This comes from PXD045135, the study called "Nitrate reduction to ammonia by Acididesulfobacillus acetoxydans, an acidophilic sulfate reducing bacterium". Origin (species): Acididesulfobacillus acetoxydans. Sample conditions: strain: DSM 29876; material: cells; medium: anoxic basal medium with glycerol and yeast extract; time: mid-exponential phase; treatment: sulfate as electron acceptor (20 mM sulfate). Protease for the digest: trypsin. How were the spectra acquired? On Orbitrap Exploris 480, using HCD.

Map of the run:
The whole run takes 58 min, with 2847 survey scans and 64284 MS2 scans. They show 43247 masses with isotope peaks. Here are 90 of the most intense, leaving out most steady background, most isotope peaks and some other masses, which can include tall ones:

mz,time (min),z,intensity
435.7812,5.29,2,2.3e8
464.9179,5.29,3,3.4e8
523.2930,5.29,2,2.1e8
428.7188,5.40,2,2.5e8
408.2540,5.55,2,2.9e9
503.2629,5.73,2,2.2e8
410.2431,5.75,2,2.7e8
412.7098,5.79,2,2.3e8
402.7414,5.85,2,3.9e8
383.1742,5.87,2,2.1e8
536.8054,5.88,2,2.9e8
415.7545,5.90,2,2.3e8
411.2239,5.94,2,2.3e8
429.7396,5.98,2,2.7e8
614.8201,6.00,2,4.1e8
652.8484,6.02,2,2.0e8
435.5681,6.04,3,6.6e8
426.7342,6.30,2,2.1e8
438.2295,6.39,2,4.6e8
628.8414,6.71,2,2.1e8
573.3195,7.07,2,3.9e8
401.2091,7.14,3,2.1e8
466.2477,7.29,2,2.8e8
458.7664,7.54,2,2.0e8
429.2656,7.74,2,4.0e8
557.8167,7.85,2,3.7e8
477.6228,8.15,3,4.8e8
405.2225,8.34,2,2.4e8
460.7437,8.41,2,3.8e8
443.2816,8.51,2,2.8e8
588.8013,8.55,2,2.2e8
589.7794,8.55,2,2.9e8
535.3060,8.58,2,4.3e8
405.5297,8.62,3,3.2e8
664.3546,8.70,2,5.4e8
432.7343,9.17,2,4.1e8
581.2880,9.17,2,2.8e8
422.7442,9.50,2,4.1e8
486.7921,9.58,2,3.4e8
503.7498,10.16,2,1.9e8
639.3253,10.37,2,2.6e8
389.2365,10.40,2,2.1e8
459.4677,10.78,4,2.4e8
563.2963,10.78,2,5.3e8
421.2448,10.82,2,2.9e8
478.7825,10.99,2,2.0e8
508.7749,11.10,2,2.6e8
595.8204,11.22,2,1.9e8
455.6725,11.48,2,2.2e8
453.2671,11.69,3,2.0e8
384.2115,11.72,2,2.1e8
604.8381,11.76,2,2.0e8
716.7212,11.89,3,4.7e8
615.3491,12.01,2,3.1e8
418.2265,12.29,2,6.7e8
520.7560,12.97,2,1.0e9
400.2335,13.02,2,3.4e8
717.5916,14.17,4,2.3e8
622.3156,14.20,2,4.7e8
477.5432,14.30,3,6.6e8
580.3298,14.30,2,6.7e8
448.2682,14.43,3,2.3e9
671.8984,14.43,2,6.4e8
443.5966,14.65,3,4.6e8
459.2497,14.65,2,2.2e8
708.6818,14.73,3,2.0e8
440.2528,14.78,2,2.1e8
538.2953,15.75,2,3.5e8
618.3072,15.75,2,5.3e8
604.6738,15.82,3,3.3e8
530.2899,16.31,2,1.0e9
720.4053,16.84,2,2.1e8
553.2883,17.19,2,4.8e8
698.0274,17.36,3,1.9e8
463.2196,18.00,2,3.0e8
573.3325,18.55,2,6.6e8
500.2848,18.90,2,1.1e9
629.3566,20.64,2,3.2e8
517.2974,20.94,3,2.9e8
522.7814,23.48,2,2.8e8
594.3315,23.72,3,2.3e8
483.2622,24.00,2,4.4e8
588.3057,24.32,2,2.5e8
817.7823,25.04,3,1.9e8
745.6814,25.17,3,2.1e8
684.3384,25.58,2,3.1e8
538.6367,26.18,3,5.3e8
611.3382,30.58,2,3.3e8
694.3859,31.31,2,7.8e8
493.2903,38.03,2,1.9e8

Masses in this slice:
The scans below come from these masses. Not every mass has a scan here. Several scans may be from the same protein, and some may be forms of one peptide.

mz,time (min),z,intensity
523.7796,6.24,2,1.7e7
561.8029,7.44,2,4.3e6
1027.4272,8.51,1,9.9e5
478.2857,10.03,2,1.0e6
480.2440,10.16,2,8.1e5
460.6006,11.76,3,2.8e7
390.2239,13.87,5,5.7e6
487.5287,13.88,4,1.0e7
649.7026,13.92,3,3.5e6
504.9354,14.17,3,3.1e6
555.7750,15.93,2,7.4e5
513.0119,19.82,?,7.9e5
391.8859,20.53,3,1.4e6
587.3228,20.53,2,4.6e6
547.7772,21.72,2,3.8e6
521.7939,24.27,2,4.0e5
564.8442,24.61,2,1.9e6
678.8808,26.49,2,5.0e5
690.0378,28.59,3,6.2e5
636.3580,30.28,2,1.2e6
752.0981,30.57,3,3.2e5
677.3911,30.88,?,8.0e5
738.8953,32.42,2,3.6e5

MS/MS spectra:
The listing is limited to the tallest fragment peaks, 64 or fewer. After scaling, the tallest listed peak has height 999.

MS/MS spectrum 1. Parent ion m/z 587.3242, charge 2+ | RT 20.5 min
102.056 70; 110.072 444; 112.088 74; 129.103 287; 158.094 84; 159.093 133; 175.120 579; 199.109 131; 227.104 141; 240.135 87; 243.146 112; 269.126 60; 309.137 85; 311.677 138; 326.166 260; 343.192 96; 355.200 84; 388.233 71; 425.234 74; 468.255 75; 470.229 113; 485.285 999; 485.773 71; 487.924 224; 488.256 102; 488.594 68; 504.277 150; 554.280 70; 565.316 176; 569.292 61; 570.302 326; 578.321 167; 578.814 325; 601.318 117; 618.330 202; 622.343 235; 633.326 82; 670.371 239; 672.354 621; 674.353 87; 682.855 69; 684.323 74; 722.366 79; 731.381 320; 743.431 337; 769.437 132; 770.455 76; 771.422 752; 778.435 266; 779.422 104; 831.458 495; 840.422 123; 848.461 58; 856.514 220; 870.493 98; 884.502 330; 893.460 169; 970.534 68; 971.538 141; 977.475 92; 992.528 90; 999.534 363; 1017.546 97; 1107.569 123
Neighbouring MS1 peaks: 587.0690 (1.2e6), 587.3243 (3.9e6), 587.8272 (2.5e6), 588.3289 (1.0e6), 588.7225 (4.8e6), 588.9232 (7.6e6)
Interpreted peaks: [(102.06, "Imm-E"), (112.09, "Imm-R-17"), (158.09, "y1-17"), (159.09, "Imm-W"), (175.12, "y1"), (326.17, "b2-17"), (343.19, "b2"), (425.23, "b3-17"), (485.29, "y8-18^2"), (485.77, "y8-17^2"), (504.28, "y4"), (578.32, "parent-18^2"), (578.81, "parent-17^2"), (633.33, "y5"), (670.37, "b5"), (769.44, "b6"), (831.46, "y7"), (870.49, "b7"), (970.53, "y8-17"), (971.54, "a8"), (999.53, "b8")]
Best candidate: WRVVEVTER (secure, 99%)
From: Small ribosomal subunit protein uS17 (rpsQ, A0A8S0X3J5)
Further peaks fit a co-eluting peptide: ERIMAAVLPEKDVDGVHPVNR/4 at m/z 587.06, with y3 388.23, b5 601.32, y5 622.34, b6 672.35, b7 771.42, y7 778.44, b8 884.50, y8 893.46, y9 992.53

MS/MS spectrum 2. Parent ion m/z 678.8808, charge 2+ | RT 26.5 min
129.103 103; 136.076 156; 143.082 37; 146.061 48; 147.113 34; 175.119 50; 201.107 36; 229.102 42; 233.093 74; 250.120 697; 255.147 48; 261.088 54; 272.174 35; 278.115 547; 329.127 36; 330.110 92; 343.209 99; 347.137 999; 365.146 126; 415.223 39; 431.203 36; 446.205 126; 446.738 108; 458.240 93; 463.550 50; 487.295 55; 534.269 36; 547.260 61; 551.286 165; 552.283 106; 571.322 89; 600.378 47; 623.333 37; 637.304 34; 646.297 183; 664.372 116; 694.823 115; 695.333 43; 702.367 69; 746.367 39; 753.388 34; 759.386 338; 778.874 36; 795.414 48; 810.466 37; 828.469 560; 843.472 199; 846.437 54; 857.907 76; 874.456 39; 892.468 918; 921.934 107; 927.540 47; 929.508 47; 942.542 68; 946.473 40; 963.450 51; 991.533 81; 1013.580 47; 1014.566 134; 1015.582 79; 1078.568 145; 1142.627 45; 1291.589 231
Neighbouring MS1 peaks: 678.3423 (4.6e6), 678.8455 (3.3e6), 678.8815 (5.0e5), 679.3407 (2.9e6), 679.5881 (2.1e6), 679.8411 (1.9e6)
Interpreted peaks: [(175.12, "y1"), (415.22, "b4"), (753.39, "b8-18"), (843.47, "y8"), (942.54, "y9"), (1013.58, "y10"), (1142.63, "y11")]
Best candidate: ITEAVGEALQLGR (probable, 90%)
From: Alanine-tRNA ligase (DEACI_0961, A0A8S0XCJ8)
Further peaks fit a co-eluting peptide: NYSVPMIGSM[Oxidation]IK/2 at m/z 678.34, with y1 147.11, b2 278.12, b3 365.15, y5 551.29, y6 664.37, y7 795.41, y8 892.47, y9 991.53, y10 1078.57

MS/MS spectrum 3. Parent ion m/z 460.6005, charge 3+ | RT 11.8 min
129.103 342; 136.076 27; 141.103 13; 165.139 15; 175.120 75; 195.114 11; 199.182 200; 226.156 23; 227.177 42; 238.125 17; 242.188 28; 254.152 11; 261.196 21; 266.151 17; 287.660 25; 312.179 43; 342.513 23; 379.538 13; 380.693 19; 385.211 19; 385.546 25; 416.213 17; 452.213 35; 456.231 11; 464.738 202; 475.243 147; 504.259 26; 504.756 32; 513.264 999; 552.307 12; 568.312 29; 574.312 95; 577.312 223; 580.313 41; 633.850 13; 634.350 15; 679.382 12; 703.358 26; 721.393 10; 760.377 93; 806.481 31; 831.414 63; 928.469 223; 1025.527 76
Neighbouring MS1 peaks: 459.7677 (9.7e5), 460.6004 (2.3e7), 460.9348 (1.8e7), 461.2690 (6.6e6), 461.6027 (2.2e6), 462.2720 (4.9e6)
Interpreted peaks: [(136.08, "Imm-Y"), (175.12, "y1"), (195.11, "PP internal"), (199.18, "a2"), (226.16, "KP internal"), (227.18, "b2"), (238.13, "y3^2"), (242.19, "IK internal"), (266.15, "PPA internal"), (287.66, "y4^2"), (312.18, "y2"), (342.51, "y9^3"), (380.69, "y6^2"), (385.21, "y10^3"), (385.55, "y10^3 isotope"), (416.21, "y7^2"), (452.21, "PPAGE internal"), (464.74, "y8^2"), (475.24, "y3"), (504.26, "y9-18^2"), (504.76, "y9-17^2"), (513.26, "y9^2"), (568.31, "y10-18^2"), (574.31, "y4"), (577.31, "y10^2"), (633.85, "y11^2"), (634.35, "y11^2 isotope"), (703.36, "y5"), (760.38, "y6"), (806.48, "b8"), (831.41, "y7"), (928.47, "y8"), (1025.53, "y9")]
Best candidate: IIKPPAGEVYHR (secure, 99%)
From: NADH-quinone oxidoreductase subunit D (nuoD, A0A8S0X0P8)

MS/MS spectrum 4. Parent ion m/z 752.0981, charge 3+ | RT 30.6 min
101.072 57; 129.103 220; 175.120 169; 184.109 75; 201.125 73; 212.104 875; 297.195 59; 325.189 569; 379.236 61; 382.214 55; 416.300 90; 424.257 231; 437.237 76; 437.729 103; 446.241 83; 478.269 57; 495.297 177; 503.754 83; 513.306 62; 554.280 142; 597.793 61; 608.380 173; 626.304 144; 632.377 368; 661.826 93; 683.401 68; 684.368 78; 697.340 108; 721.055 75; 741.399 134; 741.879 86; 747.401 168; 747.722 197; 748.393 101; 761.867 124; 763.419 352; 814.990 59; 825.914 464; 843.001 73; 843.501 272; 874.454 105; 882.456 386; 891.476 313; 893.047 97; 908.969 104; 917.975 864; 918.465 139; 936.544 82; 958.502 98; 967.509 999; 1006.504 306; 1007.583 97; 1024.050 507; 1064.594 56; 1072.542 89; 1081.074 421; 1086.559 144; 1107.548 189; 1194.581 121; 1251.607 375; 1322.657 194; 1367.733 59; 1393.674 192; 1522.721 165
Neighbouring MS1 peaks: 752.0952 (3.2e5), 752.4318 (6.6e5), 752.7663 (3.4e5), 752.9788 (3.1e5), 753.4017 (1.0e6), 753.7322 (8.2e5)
Interpreted peaks: none
Best candidate: unknown

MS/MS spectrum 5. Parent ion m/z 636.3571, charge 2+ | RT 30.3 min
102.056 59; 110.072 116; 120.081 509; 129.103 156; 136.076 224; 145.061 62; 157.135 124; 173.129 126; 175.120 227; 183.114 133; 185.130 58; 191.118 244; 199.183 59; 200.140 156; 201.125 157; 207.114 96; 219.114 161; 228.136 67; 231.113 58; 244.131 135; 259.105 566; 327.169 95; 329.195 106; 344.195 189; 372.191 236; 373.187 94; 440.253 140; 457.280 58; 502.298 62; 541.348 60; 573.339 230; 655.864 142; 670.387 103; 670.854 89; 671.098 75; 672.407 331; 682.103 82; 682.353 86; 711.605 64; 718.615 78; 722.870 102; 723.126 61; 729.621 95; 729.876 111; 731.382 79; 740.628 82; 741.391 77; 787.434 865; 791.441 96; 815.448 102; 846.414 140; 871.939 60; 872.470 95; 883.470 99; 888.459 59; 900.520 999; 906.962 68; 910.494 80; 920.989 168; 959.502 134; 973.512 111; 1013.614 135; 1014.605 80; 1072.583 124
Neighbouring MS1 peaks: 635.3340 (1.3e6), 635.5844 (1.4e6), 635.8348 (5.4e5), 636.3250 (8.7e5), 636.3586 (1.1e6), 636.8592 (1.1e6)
Interpreted peaks: [(102.06, "Imm-E"), (145.06, "b2"), (175.12, "y1"), (231.11, "a3"), (259.11, "b3"), (344.20, "a4"), (372.19, "b4"), (502.30, "y4"), (573.34, "y5"), (672.41, "y6"), (787.43, "y7"), (900.52, "y8")]
Best candidate: SGNILDVAEVVR (secure, 99%)
From: CarD-like/TRCF domain protein (DEACI_0695, A0A8S0XAL2)

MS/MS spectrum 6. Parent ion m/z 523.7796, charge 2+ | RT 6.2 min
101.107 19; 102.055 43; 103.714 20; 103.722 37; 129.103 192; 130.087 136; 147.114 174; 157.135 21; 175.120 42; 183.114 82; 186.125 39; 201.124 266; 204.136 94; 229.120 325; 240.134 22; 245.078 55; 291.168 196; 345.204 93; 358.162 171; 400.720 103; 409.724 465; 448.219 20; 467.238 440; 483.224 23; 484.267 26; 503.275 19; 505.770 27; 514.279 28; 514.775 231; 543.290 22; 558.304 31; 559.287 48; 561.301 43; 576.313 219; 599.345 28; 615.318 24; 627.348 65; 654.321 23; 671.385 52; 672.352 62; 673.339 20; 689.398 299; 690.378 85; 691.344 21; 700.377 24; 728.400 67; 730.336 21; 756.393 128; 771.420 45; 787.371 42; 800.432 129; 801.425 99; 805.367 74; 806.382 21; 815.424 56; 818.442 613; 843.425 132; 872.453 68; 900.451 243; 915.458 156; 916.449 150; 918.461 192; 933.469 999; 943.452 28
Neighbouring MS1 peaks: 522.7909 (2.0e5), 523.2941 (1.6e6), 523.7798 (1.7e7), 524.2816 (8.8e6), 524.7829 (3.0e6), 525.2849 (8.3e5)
Interpreted peaks: [(101.11, "Imm-K"), (102.06, "Imm-E"), (129.10, "y1-18"), (130.09, "y1-17"), (147.11, "y1"), (186.13, "y2-18"), (201.12, "a2"), (204.14, "y2"), (229.12, "b2"), (245.08, "DE internal"), (291.17, "y3"), (345.20, "y6^2"), (358.16, "b3"), (400.72, "y7-18^2"), (409.72, "y7^2"), (467.24, "y8^2"), (514.78, "parent-18^2"), (558.30, "y5-18"), (559.29, "y5-17"), (576.31, "y5"), (627.35, "b5"), (671.39, "y6-18"), (689.40, "y6"), (728.40, "a6"), (756.39, "b6"), (800.43, "y7-18"), (818.44, "y7"), (843.43, "b7"), (872.45, "a8"), (900.45, "b8"), (915.46, "y8-18"), (916.45, "y8-17"), (933.47, "y8")]
Best candidate: LDEIRESGK (secure, 99%)
From: NADH-quinone oxidoreductase subunit D (nuoD, A0A8S0X0P8)

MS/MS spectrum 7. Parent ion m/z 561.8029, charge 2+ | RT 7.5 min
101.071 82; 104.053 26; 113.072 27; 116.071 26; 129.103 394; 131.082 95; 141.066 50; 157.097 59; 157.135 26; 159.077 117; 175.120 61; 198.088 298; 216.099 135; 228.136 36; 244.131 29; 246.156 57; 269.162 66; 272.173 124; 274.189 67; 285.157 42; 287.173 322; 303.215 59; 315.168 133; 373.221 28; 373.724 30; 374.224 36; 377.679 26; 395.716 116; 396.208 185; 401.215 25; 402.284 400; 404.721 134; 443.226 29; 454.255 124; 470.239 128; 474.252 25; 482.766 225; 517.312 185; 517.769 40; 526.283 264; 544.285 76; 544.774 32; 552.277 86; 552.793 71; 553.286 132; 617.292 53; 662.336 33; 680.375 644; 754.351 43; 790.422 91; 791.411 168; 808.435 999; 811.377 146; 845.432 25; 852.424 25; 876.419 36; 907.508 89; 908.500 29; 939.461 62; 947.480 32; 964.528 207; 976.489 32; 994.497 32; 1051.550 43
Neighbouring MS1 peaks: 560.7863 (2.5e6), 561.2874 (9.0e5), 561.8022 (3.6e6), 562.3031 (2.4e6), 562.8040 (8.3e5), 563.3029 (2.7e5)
Interpreted peaks: [(101.07, "Imm-Q"), (129.10, "y1-18"), (131.08, "a2"), (141.07, "b2-18"), (157.10, "GV internal"), (159.08, "b2"), (198.09, "b3-18"), (216.10, "b3"), (228.14, "VQ internal"), (244.13, "SGV internal"), (285.16, "GVQ internal"), (287.17, "a4"), (303.22, "y2"), (315.17, "b4"), (395.72, "y6-18^2"), (396.21, "y6-17^2"), (402.28, "y3"), (404.72, "y6^2"), (443.23, "b5"), (454.26, "y7^2"), (474.25, "y8-17^2"), (482.77, "y8^2"), (517.31, "y4"), (517.77, "y9-17^2"), (526.28, "y9^2"), (552.79, "parent-18^2"), (553.29, "parent-17^2"), (680.38, "y5"), (790.42, "y6-18"), (791.41, "y6-17"), (808.44, "y6"), (907.51, "y7"), (964.53, "y8"), (976.49, "b9"), (1051.55, "y9")]
Best candidate: ASGVQYDVRK (secure, 99%)
From: NADH-quinone oxidoreductase subunit D (nuoD, A0A8S0X0P8)

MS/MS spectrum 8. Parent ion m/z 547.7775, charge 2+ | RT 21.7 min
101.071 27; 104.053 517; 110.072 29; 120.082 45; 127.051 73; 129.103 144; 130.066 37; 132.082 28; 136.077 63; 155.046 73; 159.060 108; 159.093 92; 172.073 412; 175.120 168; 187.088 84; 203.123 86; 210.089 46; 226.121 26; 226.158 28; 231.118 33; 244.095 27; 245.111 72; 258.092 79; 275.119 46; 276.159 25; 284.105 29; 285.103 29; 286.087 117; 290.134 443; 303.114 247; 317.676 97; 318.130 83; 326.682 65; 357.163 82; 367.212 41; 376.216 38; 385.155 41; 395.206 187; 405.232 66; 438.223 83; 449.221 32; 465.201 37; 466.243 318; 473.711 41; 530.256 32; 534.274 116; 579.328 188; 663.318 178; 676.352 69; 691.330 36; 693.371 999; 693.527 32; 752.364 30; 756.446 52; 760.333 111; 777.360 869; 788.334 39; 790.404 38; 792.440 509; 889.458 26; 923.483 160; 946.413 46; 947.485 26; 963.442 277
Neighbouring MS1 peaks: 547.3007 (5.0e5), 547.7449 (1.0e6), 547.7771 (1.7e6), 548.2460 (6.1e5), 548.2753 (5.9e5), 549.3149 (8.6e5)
Interpreted peaks: [(104.05, "Imm-M"), (136.08, "Imm-Y"), (155.05, "b2-17"), (172.07, "b2"), (175.12, "y1"), (203.12, "MV-28 internal"), (231.12, "MV internal"), (275.12, "a3"), (285.10, "b3-18"), (286.09, "b3-17"), (303.11, "b3"), (385.16, "b4-17"), (395.21, "y3"), (449.22, "y4-17"), (466.24, "y4"), (579.33, "y5"), (693.37, "y6"), (792.44, "y7"), (923.48, "y8")]
Best candidate: GNMVNLAGYR (secure, 99%)
From: Alkyl hydroperoxide reductase subunit C-like protein (DEACI_2632, A0A8S0X5W7)
Further peaks fit a co-eluting peptide: MWNEEMVR/2 at m/z 547.74, with b2 318.13, y3 405.23, y4 534.27, y5 663.32, y6 777.36, y7 963.44

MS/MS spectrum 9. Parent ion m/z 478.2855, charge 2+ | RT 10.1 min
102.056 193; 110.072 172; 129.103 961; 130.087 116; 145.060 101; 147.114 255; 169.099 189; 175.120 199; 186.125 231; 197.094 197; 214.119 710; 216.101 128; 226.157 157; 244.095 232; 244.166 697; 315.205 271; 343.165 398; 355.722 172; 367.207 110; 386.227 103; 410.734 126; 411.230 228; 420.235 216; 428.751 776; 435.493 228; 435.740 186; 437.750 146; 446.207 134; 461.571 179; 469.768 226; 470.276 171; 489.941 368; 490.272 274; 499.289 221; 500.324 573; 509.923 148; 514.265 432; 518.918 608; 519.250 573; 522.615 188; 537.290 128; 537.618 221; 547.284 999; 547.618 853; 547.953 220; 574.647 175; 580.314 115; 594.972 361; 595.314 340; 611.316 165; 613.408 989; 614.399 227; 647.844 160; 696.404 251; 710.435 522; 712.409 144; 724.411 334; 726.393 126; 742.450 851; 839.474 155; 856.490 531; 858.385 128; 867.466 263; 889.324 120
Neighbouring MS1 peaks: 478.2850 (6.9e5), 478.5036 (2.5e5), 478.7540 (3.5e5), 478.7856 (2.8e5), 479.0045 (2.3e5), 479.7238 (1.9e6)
Interpreted peaks: [(102.06, "Imm-E"), (129.10, "y1-18"), (130.09, "y1-17"), (147.11, "y1"), (186.13, "a2"), (197.09, "b2-17"), (214.12, "b2"), (226.16, "y2-18"), (244.17, "y2"), (315.21, "y3"), (343.17, "b3"), (420.24, "y8-17^2"), (428.75, "y8^2"), (469.77, "parent-17^2"), (500.32, "y5"), (613.41, "y6"), (712.41, "b7"), (742.45, "y7"), (839.47, "y8-17"), (856.49, "y8")]
Best candidate: VNELGKAPK (secure, 99%)
From: Alanine-tRNA ligase (DEACI_0961, A0A8S0XCJ8)

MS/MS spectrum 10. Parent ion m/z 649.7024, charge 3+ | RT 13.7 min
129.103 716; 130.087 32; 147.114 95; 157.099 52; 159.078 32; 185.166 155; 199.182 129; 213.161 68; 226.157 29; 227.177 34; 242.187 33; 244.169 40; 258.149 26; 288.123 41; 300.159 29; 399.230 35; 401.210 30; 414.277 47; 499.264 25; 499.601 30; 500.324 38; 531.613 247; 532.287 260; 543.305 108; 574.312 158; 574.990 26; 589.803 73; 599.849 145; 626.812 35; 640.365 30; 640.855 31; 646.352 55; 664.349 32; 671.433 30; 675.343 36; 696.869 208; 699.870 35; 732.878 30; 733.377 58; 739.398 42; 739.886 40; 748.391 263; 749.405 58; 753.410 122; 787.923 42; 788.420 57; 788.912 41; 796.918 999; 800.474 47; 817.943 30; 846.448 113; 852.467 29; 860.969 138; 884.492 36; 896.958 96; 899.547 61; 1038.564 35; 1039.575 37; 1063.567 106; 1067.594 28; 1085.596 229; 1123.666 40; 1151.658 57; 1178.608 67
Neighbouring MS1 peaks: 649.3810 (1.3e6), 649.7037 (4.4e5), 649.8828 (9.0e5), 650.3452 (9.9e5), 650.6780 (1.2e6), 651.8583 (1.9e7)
Compared with scan 3, this peptide measures about 567.31 Da heavier. The peaks in common include that scan's b2. Shifted by that mass, divided by the ion's charge: scan 3's y6^2 to 664.35 (y11^2 here), y7^2 to 699.87 (y12^2 here), y8^2 to 748.39 (y13^2 here), y9^2 to 796.92 (y14^2 here), y9^3 to 531.61 (y14^3 here).
Interpreted peaks: [(129.10, "y1-18"), (130.09, "y1-17"), (147.11, "y1"), (199.18, "a2"), (226.16, "y2-18"), (227.18, "b2"), (244.17, "y2"), (499.26, "RVEN internal"), (531.61, "y14^3"), (574.31, "y15^3"), (664.35, "y11^2"), (699.87, "y12^2"), (739.40, "y13-18^2"), (739.89, "y13-17^2"), (748.39, "y13^2"), (787.92, "y14-18^2"), (788.42, "y14-17^2"), (796.92, "y14^2"), (852.47, "b15^2"), (860.97, "y15^2")]
Best candidate: IIKPPAGEVYHRVENPK (probable, 90%)
From: NADH-quinone oxidoreductase subunit D (nuoD, A0A8S0X0P8)
Further peaks fit a co-eluting peptide: VLGEVERTPGIK/2 at m/z 649.38, with b2 213.16, b4 399.23, y4 414.28, b8 884.49, b10 1038.56, y10 1085.60, b11 1151.66

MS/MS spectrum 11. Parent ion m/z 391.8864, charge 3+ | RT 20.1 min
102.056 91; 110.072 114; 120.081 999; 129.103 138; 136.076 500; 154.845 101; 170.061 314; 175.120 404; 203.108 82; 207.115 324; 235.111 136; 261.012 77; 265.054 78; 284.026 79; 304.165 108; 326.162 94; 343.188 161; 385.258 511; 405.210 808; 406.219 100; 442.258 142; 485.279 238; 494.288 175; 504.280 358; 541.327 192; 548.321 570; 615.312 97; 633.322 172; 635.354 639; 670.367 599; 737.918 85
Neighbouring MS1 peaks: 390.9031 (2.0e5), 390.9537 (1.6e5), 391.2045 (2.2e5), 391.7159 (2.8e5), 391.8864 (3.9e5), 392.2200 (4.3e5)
The same neutral mass as scan 1, at another charge and at about the same time. The peaks in common include scan 1's b2, b5, y1, y4 and y5.
Interpreted peaks: [(102.06, "Imm-E"), (175.12, "y1"), (203.11, "y3^2"), (304.17, "y2"), (326.16, "b2-17"), (343.19, "b2"), (405.21, "y3"), (442.26, "b3"), (485.28, "y8-18^2"), (494.29, "y8^2"), (504.28, "y4"), (541.33, "b4"), (615.31, "y5-18"), (633.32, "y5"), (670.37, "b5")]
Best candidate: WRVVEVTER (secure, 99%)
From: Small ribosomal subunit protein uS17 (rpsQ, A0A8S0X3J5)

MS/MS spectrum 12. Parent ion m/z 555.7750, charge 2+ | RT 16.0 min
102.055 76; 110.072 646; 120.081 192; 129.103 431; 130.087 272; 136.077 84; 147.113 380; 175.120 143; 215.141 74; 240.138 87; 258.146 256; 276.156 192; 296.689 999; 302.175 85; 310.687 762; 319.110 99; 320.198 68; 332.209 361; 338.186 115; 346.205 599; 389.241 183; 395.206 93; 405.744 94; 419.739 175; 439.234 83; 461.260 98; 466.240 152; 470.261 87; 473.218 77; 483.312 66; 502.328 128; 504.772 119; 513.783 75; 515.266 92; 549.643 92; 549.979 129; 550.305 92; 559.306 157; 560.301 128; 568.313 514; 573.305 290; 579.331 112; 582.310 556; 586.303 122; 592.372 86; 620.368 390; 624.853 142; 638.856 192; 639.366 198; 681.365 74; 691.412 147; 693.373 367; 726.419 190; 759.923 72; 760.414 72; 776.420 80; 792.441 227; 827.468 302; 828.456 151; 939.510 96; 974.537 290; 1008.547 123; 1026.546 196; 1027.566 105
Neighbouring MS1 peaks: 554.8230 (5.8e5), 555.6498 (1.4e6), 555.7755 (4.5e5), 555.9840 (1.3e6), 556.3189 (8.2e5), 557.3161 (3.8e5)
Compared with scan 8, this peptide measures about 15.99 Da heavier. The peaks in common include scan 8's y1, y3, y4, y5, y6 and y7. Moved by the same mass: that scan's b3 to 319.11.
Interpreted peaks: [(136.08, "Imm-Y"), (175.12, "y1"), (319.11, "b3"), (338.19, "y2"), (395.21, "y3"), (466.24, "y4"), (579.33, "y5"), (693.37, "y6"), (792.44, "y7")]
Best candidate: GNM[Oxidation]VNLAGYR (probable, 90%)
From: Alkyl hydroperoxide reductase subunit C-like protein (DEACI_2632, A0A8S0X5W7)
Further peaks fit a co-eluting peptide: IVRNHAFTSHILEK/3 at m/z 555.65, with y1 147.11, y2 276.16, y3 389.24, y4 502.33, b5 620.37, y6 726.42, y7 827.47, y8 974.54

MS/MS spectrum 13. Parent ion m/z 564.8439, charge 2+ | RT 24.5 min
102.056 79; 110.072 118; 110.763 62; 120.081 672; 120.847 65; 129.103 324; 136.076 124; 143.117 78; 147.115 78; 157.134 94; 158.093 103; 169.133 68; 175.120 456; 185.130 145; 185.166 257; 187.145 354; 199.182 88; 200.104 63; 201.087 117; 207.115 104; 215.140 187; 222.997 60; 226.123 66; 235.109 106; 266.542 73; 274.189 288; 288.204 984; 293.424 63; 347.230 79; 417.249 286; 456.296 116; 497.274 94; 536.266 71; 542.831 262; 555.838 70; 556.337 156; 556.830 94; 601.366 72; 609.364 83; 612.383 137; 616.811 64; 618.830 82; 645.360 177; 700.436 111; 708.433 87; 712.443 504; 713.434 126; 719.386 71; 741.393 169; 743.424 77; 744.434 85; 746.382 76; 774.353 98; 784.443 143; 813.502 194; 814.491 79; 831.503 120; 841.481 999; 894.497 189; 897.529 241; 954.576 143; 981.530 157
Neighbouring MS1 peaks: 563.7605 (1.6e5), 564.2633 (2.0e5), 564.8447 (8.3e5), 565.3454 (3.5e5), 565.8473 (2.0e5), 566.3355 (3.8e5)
Interpreted peaks: [(102.06, "Imm-E"), (158.09, "y1-17"), (175.12, "y1"), (187.15, "a2"), (215.14, "b2"), (288.20, "y2"), (417.25, "y3"), (555.84, "parent-18^2"), (556.34, "parent-17^2"), (645.36, "y5"), (712.44, "b6"), (784.44, "y6-17"), (841.48, "b7"), (897.53, "y7-17"), (954.58, "b8")]
Best candidate: TLLRLDEIR (secure, 99%)
From: NADH-quinone oxidoreductase subunit D (nuoD, A0A8S0X0P8)
Further peaks fit a co-eluting peptide: FSGEVYVLSK/2 at m/z 564.80, with y1 147.12, b2 235.11, y3 347.23, y5 609.36, y6 708.43, y8 894.50, y9 981.53

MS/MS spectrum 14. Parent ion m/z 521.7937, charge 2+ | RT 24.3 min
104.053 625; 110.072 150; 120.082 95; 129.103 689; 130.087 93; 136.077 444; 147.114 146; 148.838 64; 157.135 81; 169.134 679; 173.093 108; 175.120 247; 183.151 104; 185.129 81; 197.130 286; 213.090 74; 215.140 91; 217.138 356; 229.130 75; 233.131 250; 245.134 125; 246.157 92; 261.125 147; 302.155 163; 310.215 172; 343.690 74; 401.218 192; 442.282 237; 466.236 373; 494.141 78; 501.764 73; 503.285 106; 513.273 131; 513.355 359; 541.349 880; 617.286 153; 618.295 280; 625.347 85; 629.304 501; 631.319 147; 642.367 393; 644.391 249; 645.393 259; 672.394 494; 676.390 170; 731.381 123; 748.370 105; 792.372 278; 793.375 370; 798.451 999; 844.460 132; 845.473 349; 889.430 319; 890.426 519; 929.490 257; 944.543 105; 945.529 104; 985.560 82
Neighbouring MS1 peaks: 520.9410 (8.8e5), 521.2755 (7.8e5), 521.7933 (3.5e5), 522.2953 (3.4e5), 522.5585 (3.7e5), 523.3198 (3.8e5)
Interpreted peaks: [(104.05, "Imm-M"), (175.12, "y1"), (217.14, "a2"), (245.13, "b2"), (302.16, "b3"), (401.22, "b4"), (513.27, "parent-17^2"), (625.35, "b6-17"), (642.37, "b6"), (798.45, "y7"), (929.49, "y8")]
Best candidate: LMGVQLPER (secure, 99%)
From: NADH-quinone oxidoreductase subunit D (nuoD, A0A8S0X0P8)
Further peaks fit a co-eluting peptide: RITAVMPYYGYAR/3 at m/z 520.94, with y2 246.16, b4 442.28, b5 541.35, y5 629.30, b6 672.39, y6 792.37, y7 889.43

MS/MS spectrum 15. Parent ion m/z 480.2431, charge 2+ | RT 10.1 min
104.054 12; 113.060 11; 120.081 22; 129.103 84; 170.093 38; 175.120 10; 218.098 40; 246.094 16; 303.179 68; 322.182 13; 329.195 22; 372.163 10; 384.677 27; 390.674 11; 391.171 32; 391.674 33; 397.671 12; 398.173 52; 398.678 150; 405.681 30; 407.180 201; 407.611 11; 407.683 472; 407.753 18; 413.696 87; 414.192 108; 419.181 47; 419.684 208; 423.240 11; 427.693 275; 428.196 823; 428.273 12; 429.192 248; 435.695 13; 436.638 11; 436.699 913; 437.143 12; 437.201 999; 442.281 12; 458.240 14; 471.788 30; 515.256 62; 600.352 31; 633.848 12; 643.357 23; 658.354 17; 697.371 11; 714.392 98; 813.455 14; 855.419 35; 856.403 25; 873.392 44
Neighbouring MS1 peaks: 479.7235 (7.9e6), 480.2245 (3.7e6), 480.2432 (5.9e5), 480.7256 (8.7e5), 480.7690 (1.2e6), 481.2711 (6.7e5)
Interpreted peaks: [(104.05, "Imm-M"), (175.12, "y1"), (218.10, "a2"), (246.09, "b2"), (329.20, "y3"), (442.28, "y4"), (600.35, "y6"), (697.37, "y7-17"), (714.39, "y7")]
Best candidate: NMNGTLGPR (probable, 90%)
From: Putative pre-16S rRNA nuclease (DEACI_1496, A0A8S0WNZ8)

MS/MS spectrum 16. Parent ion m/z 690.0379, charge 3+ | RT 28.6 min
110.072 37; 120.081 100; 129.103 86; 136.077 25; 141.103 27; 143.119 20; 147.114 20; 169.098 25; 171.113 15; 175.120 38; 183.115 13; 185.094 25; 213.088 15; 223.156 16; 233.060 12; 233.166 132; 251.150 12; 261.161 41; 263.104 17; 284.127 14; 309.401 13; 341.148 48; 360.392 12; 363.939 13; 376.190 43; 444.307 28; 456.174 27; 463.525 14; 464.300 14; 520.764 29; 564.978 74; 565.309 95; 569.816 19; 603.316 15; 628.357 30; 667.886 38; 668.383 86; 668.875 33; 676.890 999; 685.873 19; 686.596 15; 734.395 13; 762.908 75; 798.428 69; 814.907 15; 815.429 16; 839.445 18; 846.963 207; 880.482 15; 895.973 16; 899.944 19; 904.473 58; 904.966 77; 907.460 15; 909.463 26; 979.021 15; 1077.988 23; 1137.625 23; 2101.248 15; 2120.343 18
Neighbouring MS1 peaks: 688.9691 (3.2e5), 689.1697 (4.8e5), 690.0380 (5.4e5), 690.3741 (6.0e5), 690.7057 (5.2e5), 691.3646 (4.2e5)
Interpreted peaks: [(120.08, "Imm-F"), (141.10, "PA-28 internal"), (169.10, "PA internal"), (175.12, "y1"), (185.09, "DP-28 internal"), (213.09, "DP internal"), (233.17, "a2"), (261.16, "b2"), (263.10, "FD internal"), (284.13, "DPA internal"), (341.15, "DPAG internal"), (376.19, "b3"), (444.31, "y3"), (564.98, "y16^3"), (565.31, "y16^3 isotope"), (603.32, "y17^3"), (628.36, "y11^2"), (667.89, "y12-18^2"), (668.38, "y12-17^2"), (676.89, "y12^2"), (734.40, "y13^2"), (762.91, "y14^2"), (798.43, "y15^2"), (846.96, "y16^2"), (904.47, "y17^2")]
Best candidate: LFDPAGDPPTLLQSGDRIR (secure, 99%)
From: Allophanate hydrolase (DEACI_0171, A0A8S0Y1K2)

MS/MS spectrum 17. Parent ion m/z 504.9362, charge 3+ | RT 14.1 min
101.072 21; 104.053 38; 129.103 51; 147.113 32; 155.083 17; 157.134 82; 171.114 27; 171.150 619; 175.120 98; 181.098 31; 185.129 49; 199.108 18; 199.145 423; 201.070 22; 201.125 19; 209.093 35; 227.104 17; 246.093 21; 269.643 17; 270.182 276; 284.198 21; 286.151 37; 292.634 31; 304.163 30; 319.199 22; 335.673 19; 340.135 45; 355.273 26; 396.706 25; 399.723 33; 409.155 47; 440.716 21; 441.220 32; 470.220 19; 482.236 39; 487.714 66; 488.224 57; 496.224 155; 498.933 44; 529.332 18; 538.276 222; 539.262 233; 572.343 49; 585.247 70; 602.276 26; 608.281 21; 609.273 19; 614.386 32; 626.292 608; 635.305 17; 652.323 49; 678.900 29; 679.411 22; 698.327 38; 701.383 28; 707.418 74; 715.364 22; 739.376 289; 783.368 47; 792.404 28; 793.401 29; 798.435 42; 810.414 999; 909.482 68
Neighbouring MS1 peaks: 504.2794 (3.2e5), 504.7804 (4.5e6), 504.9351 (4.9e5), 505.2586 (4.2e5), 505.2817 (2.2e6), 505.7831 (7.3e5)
Interpreted peaks: [(101.07, "a1"), (104.05, "Imm-M"), (129.10, "y1-18"), (147.11, "y1"), (201.13, "y2-17"), (292.63, "b5-18^2"), (319.20, "y3"), (399.72, "y8^2"), (470.22, "b4-17"), (498.93, "parent-18^3"), (539.26, "b10-18^2"), (572.34, "y6"), (585.25, "b5-17"), (602.28, "b5"), (698.33, "b6-17"), (701.38, "y7"), (715.36, "b6"), (798.44, "y8")]
Best candidate: QAMRDIPEGPVTAK (probable, 90%)
From: NADH-quinone oxidoreductase subunit D (nuoD, A0A8S0X0P8)

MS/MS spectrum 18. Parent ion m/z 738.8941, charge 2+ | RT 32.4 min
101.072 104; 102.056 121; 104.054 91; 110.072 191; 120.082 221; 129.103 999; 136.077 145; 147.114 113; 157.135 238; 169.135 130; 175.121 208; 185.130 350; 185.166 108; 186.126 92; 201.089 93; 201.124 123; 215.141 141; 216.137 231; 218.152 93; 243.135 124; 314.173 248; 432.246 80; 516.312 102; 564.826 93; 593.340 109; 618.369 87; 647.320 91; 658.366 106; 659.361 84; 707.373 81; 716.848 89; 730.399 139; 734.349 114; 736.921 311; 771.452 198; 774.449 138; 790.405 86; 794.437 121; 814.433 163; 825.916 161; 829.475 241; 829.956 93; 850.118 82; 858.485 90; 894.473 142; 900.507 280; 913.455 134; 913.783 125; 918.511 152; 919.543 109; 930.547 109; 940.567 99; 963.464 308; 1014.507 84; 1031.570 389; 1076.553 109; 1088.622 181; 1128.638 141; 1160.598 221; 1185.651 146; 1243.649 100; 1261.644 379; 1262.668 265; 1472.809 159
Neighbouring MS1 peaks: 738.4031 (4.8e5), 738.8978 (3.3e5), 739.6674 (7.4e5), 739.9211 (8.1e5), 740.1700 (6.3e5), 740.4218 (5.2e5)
Interpreted peaks: [(102.06, "Imm-E"), (104.05, "Imm-M"), (175.12, "y1"), (216.14, "b2"), (314.17, "AEL internal"), (516.31, "y4"), (829.48, "y7"), (900.51, "y8"), (1031.57, "y9"), (1160.60, "y10"), (1243.65, "y11-18"), (1261.64, "y11")]
Best candidate: SKTEMAELADLIR (secure, 99%)
From: Putative pre-16S rRNA nuclease (DEACI_1496, A0A8S0WNZ8)
Further peaks fit a co-eluting peptide: RPIGSFIFLGPTGVGKTELAR/3 at m/z 739.43, with b6 658.37, b7 771.45, y7 774.45, b10 1088.62, y11 1128.64, y12 1185.65

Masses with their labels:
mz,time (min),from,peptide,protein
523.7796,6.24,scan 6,LDEIRESGK,nuoD
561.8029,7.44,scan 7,ASGVQYDVRK,nuoD
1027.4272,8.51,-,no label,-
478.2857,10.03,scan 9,VNELGKAPK,Alanine-tRNA ligase (A0A8S0XCJ8)
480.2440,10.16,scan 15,NMNGTLGPR,Putative pre-16S rRNA nuclease (A0A8S0WNZ8)
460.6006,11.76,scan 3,IIKPPAGEVYHR,nuoD
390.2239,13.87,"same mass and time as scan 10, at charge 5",IIKPPAGEVYHRVENPK,nuoD
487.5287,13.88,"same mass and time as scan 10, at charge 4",IIKPPAGEVYHRVENPK,nuoD
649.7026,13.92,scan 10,IIKPPAGEVYHRVENPK,nuoD
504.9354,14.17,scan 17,QAMRDIPEGPVTAK,nuoD
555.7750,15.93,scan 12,GNM[Oxidation]VNLAGYR,Alkyl hydroperoxide reductase subunit C-like protein (A0A8S0X5W7)
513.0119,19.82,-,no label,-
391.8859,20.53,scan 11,WRVVEVTER,rpsQ
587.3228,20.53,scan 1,WRVVEVTER,rpsQ
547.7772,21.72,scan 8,GNMVNLAGYR,Alkyl hydroperoxide reductase subunit C-like protein (A0A8S0X5W7)
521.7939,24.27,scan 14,LMGVQLPER,nuoD
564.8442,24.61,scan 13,TLLRLDEIR,nuoD
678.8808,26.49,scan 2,ITEAVGEALQLGR,Alanine-tRNA ligase (A0A8S0XCJ8)
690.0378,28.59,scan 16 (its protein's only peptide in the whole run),LFDPAGDPPTLLQSGDRIR,Allophanate hydrolase (A0A8S0Y1K2) (rests on one peptide)
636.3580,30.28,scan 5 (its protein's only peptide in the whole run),SGNILDVAEVVR,CarD-like/TRCF domain protein (A0A8S0XAL2) (rests on one peptide)
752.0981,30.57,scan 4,no label,-
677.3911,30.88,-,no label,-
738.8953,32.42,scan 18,SKTEMAELADLIR,Putative pre-16S rRNA nuclease (A0A8S0WNZ8)

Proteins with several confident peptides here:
- Scans 2 and 9: 2 peptides of Alanine-tRNA ligase (DEACI_0961, A0A8S0XCJ8). These scans cover residues 5-13 and 307-319 of its 321 residues.
- Scans 3, 6, 7, 10, 13, 14 and 17: 7 peptides of NADH-quinone oxidoreductase subunit D (nuoD, A0A8S0X0P8). These scans cover residues 87-95, 224-233, 259-271, 275-288 and 292-308 of its 367 residues.
- Scans 15 and 18: 2 peptides of Putative pre-16S rRNA nuclease (DEACI_1496, A0A8S0WNZ8). These scans cover residues 37-49 and 63-71 of its 138 residues.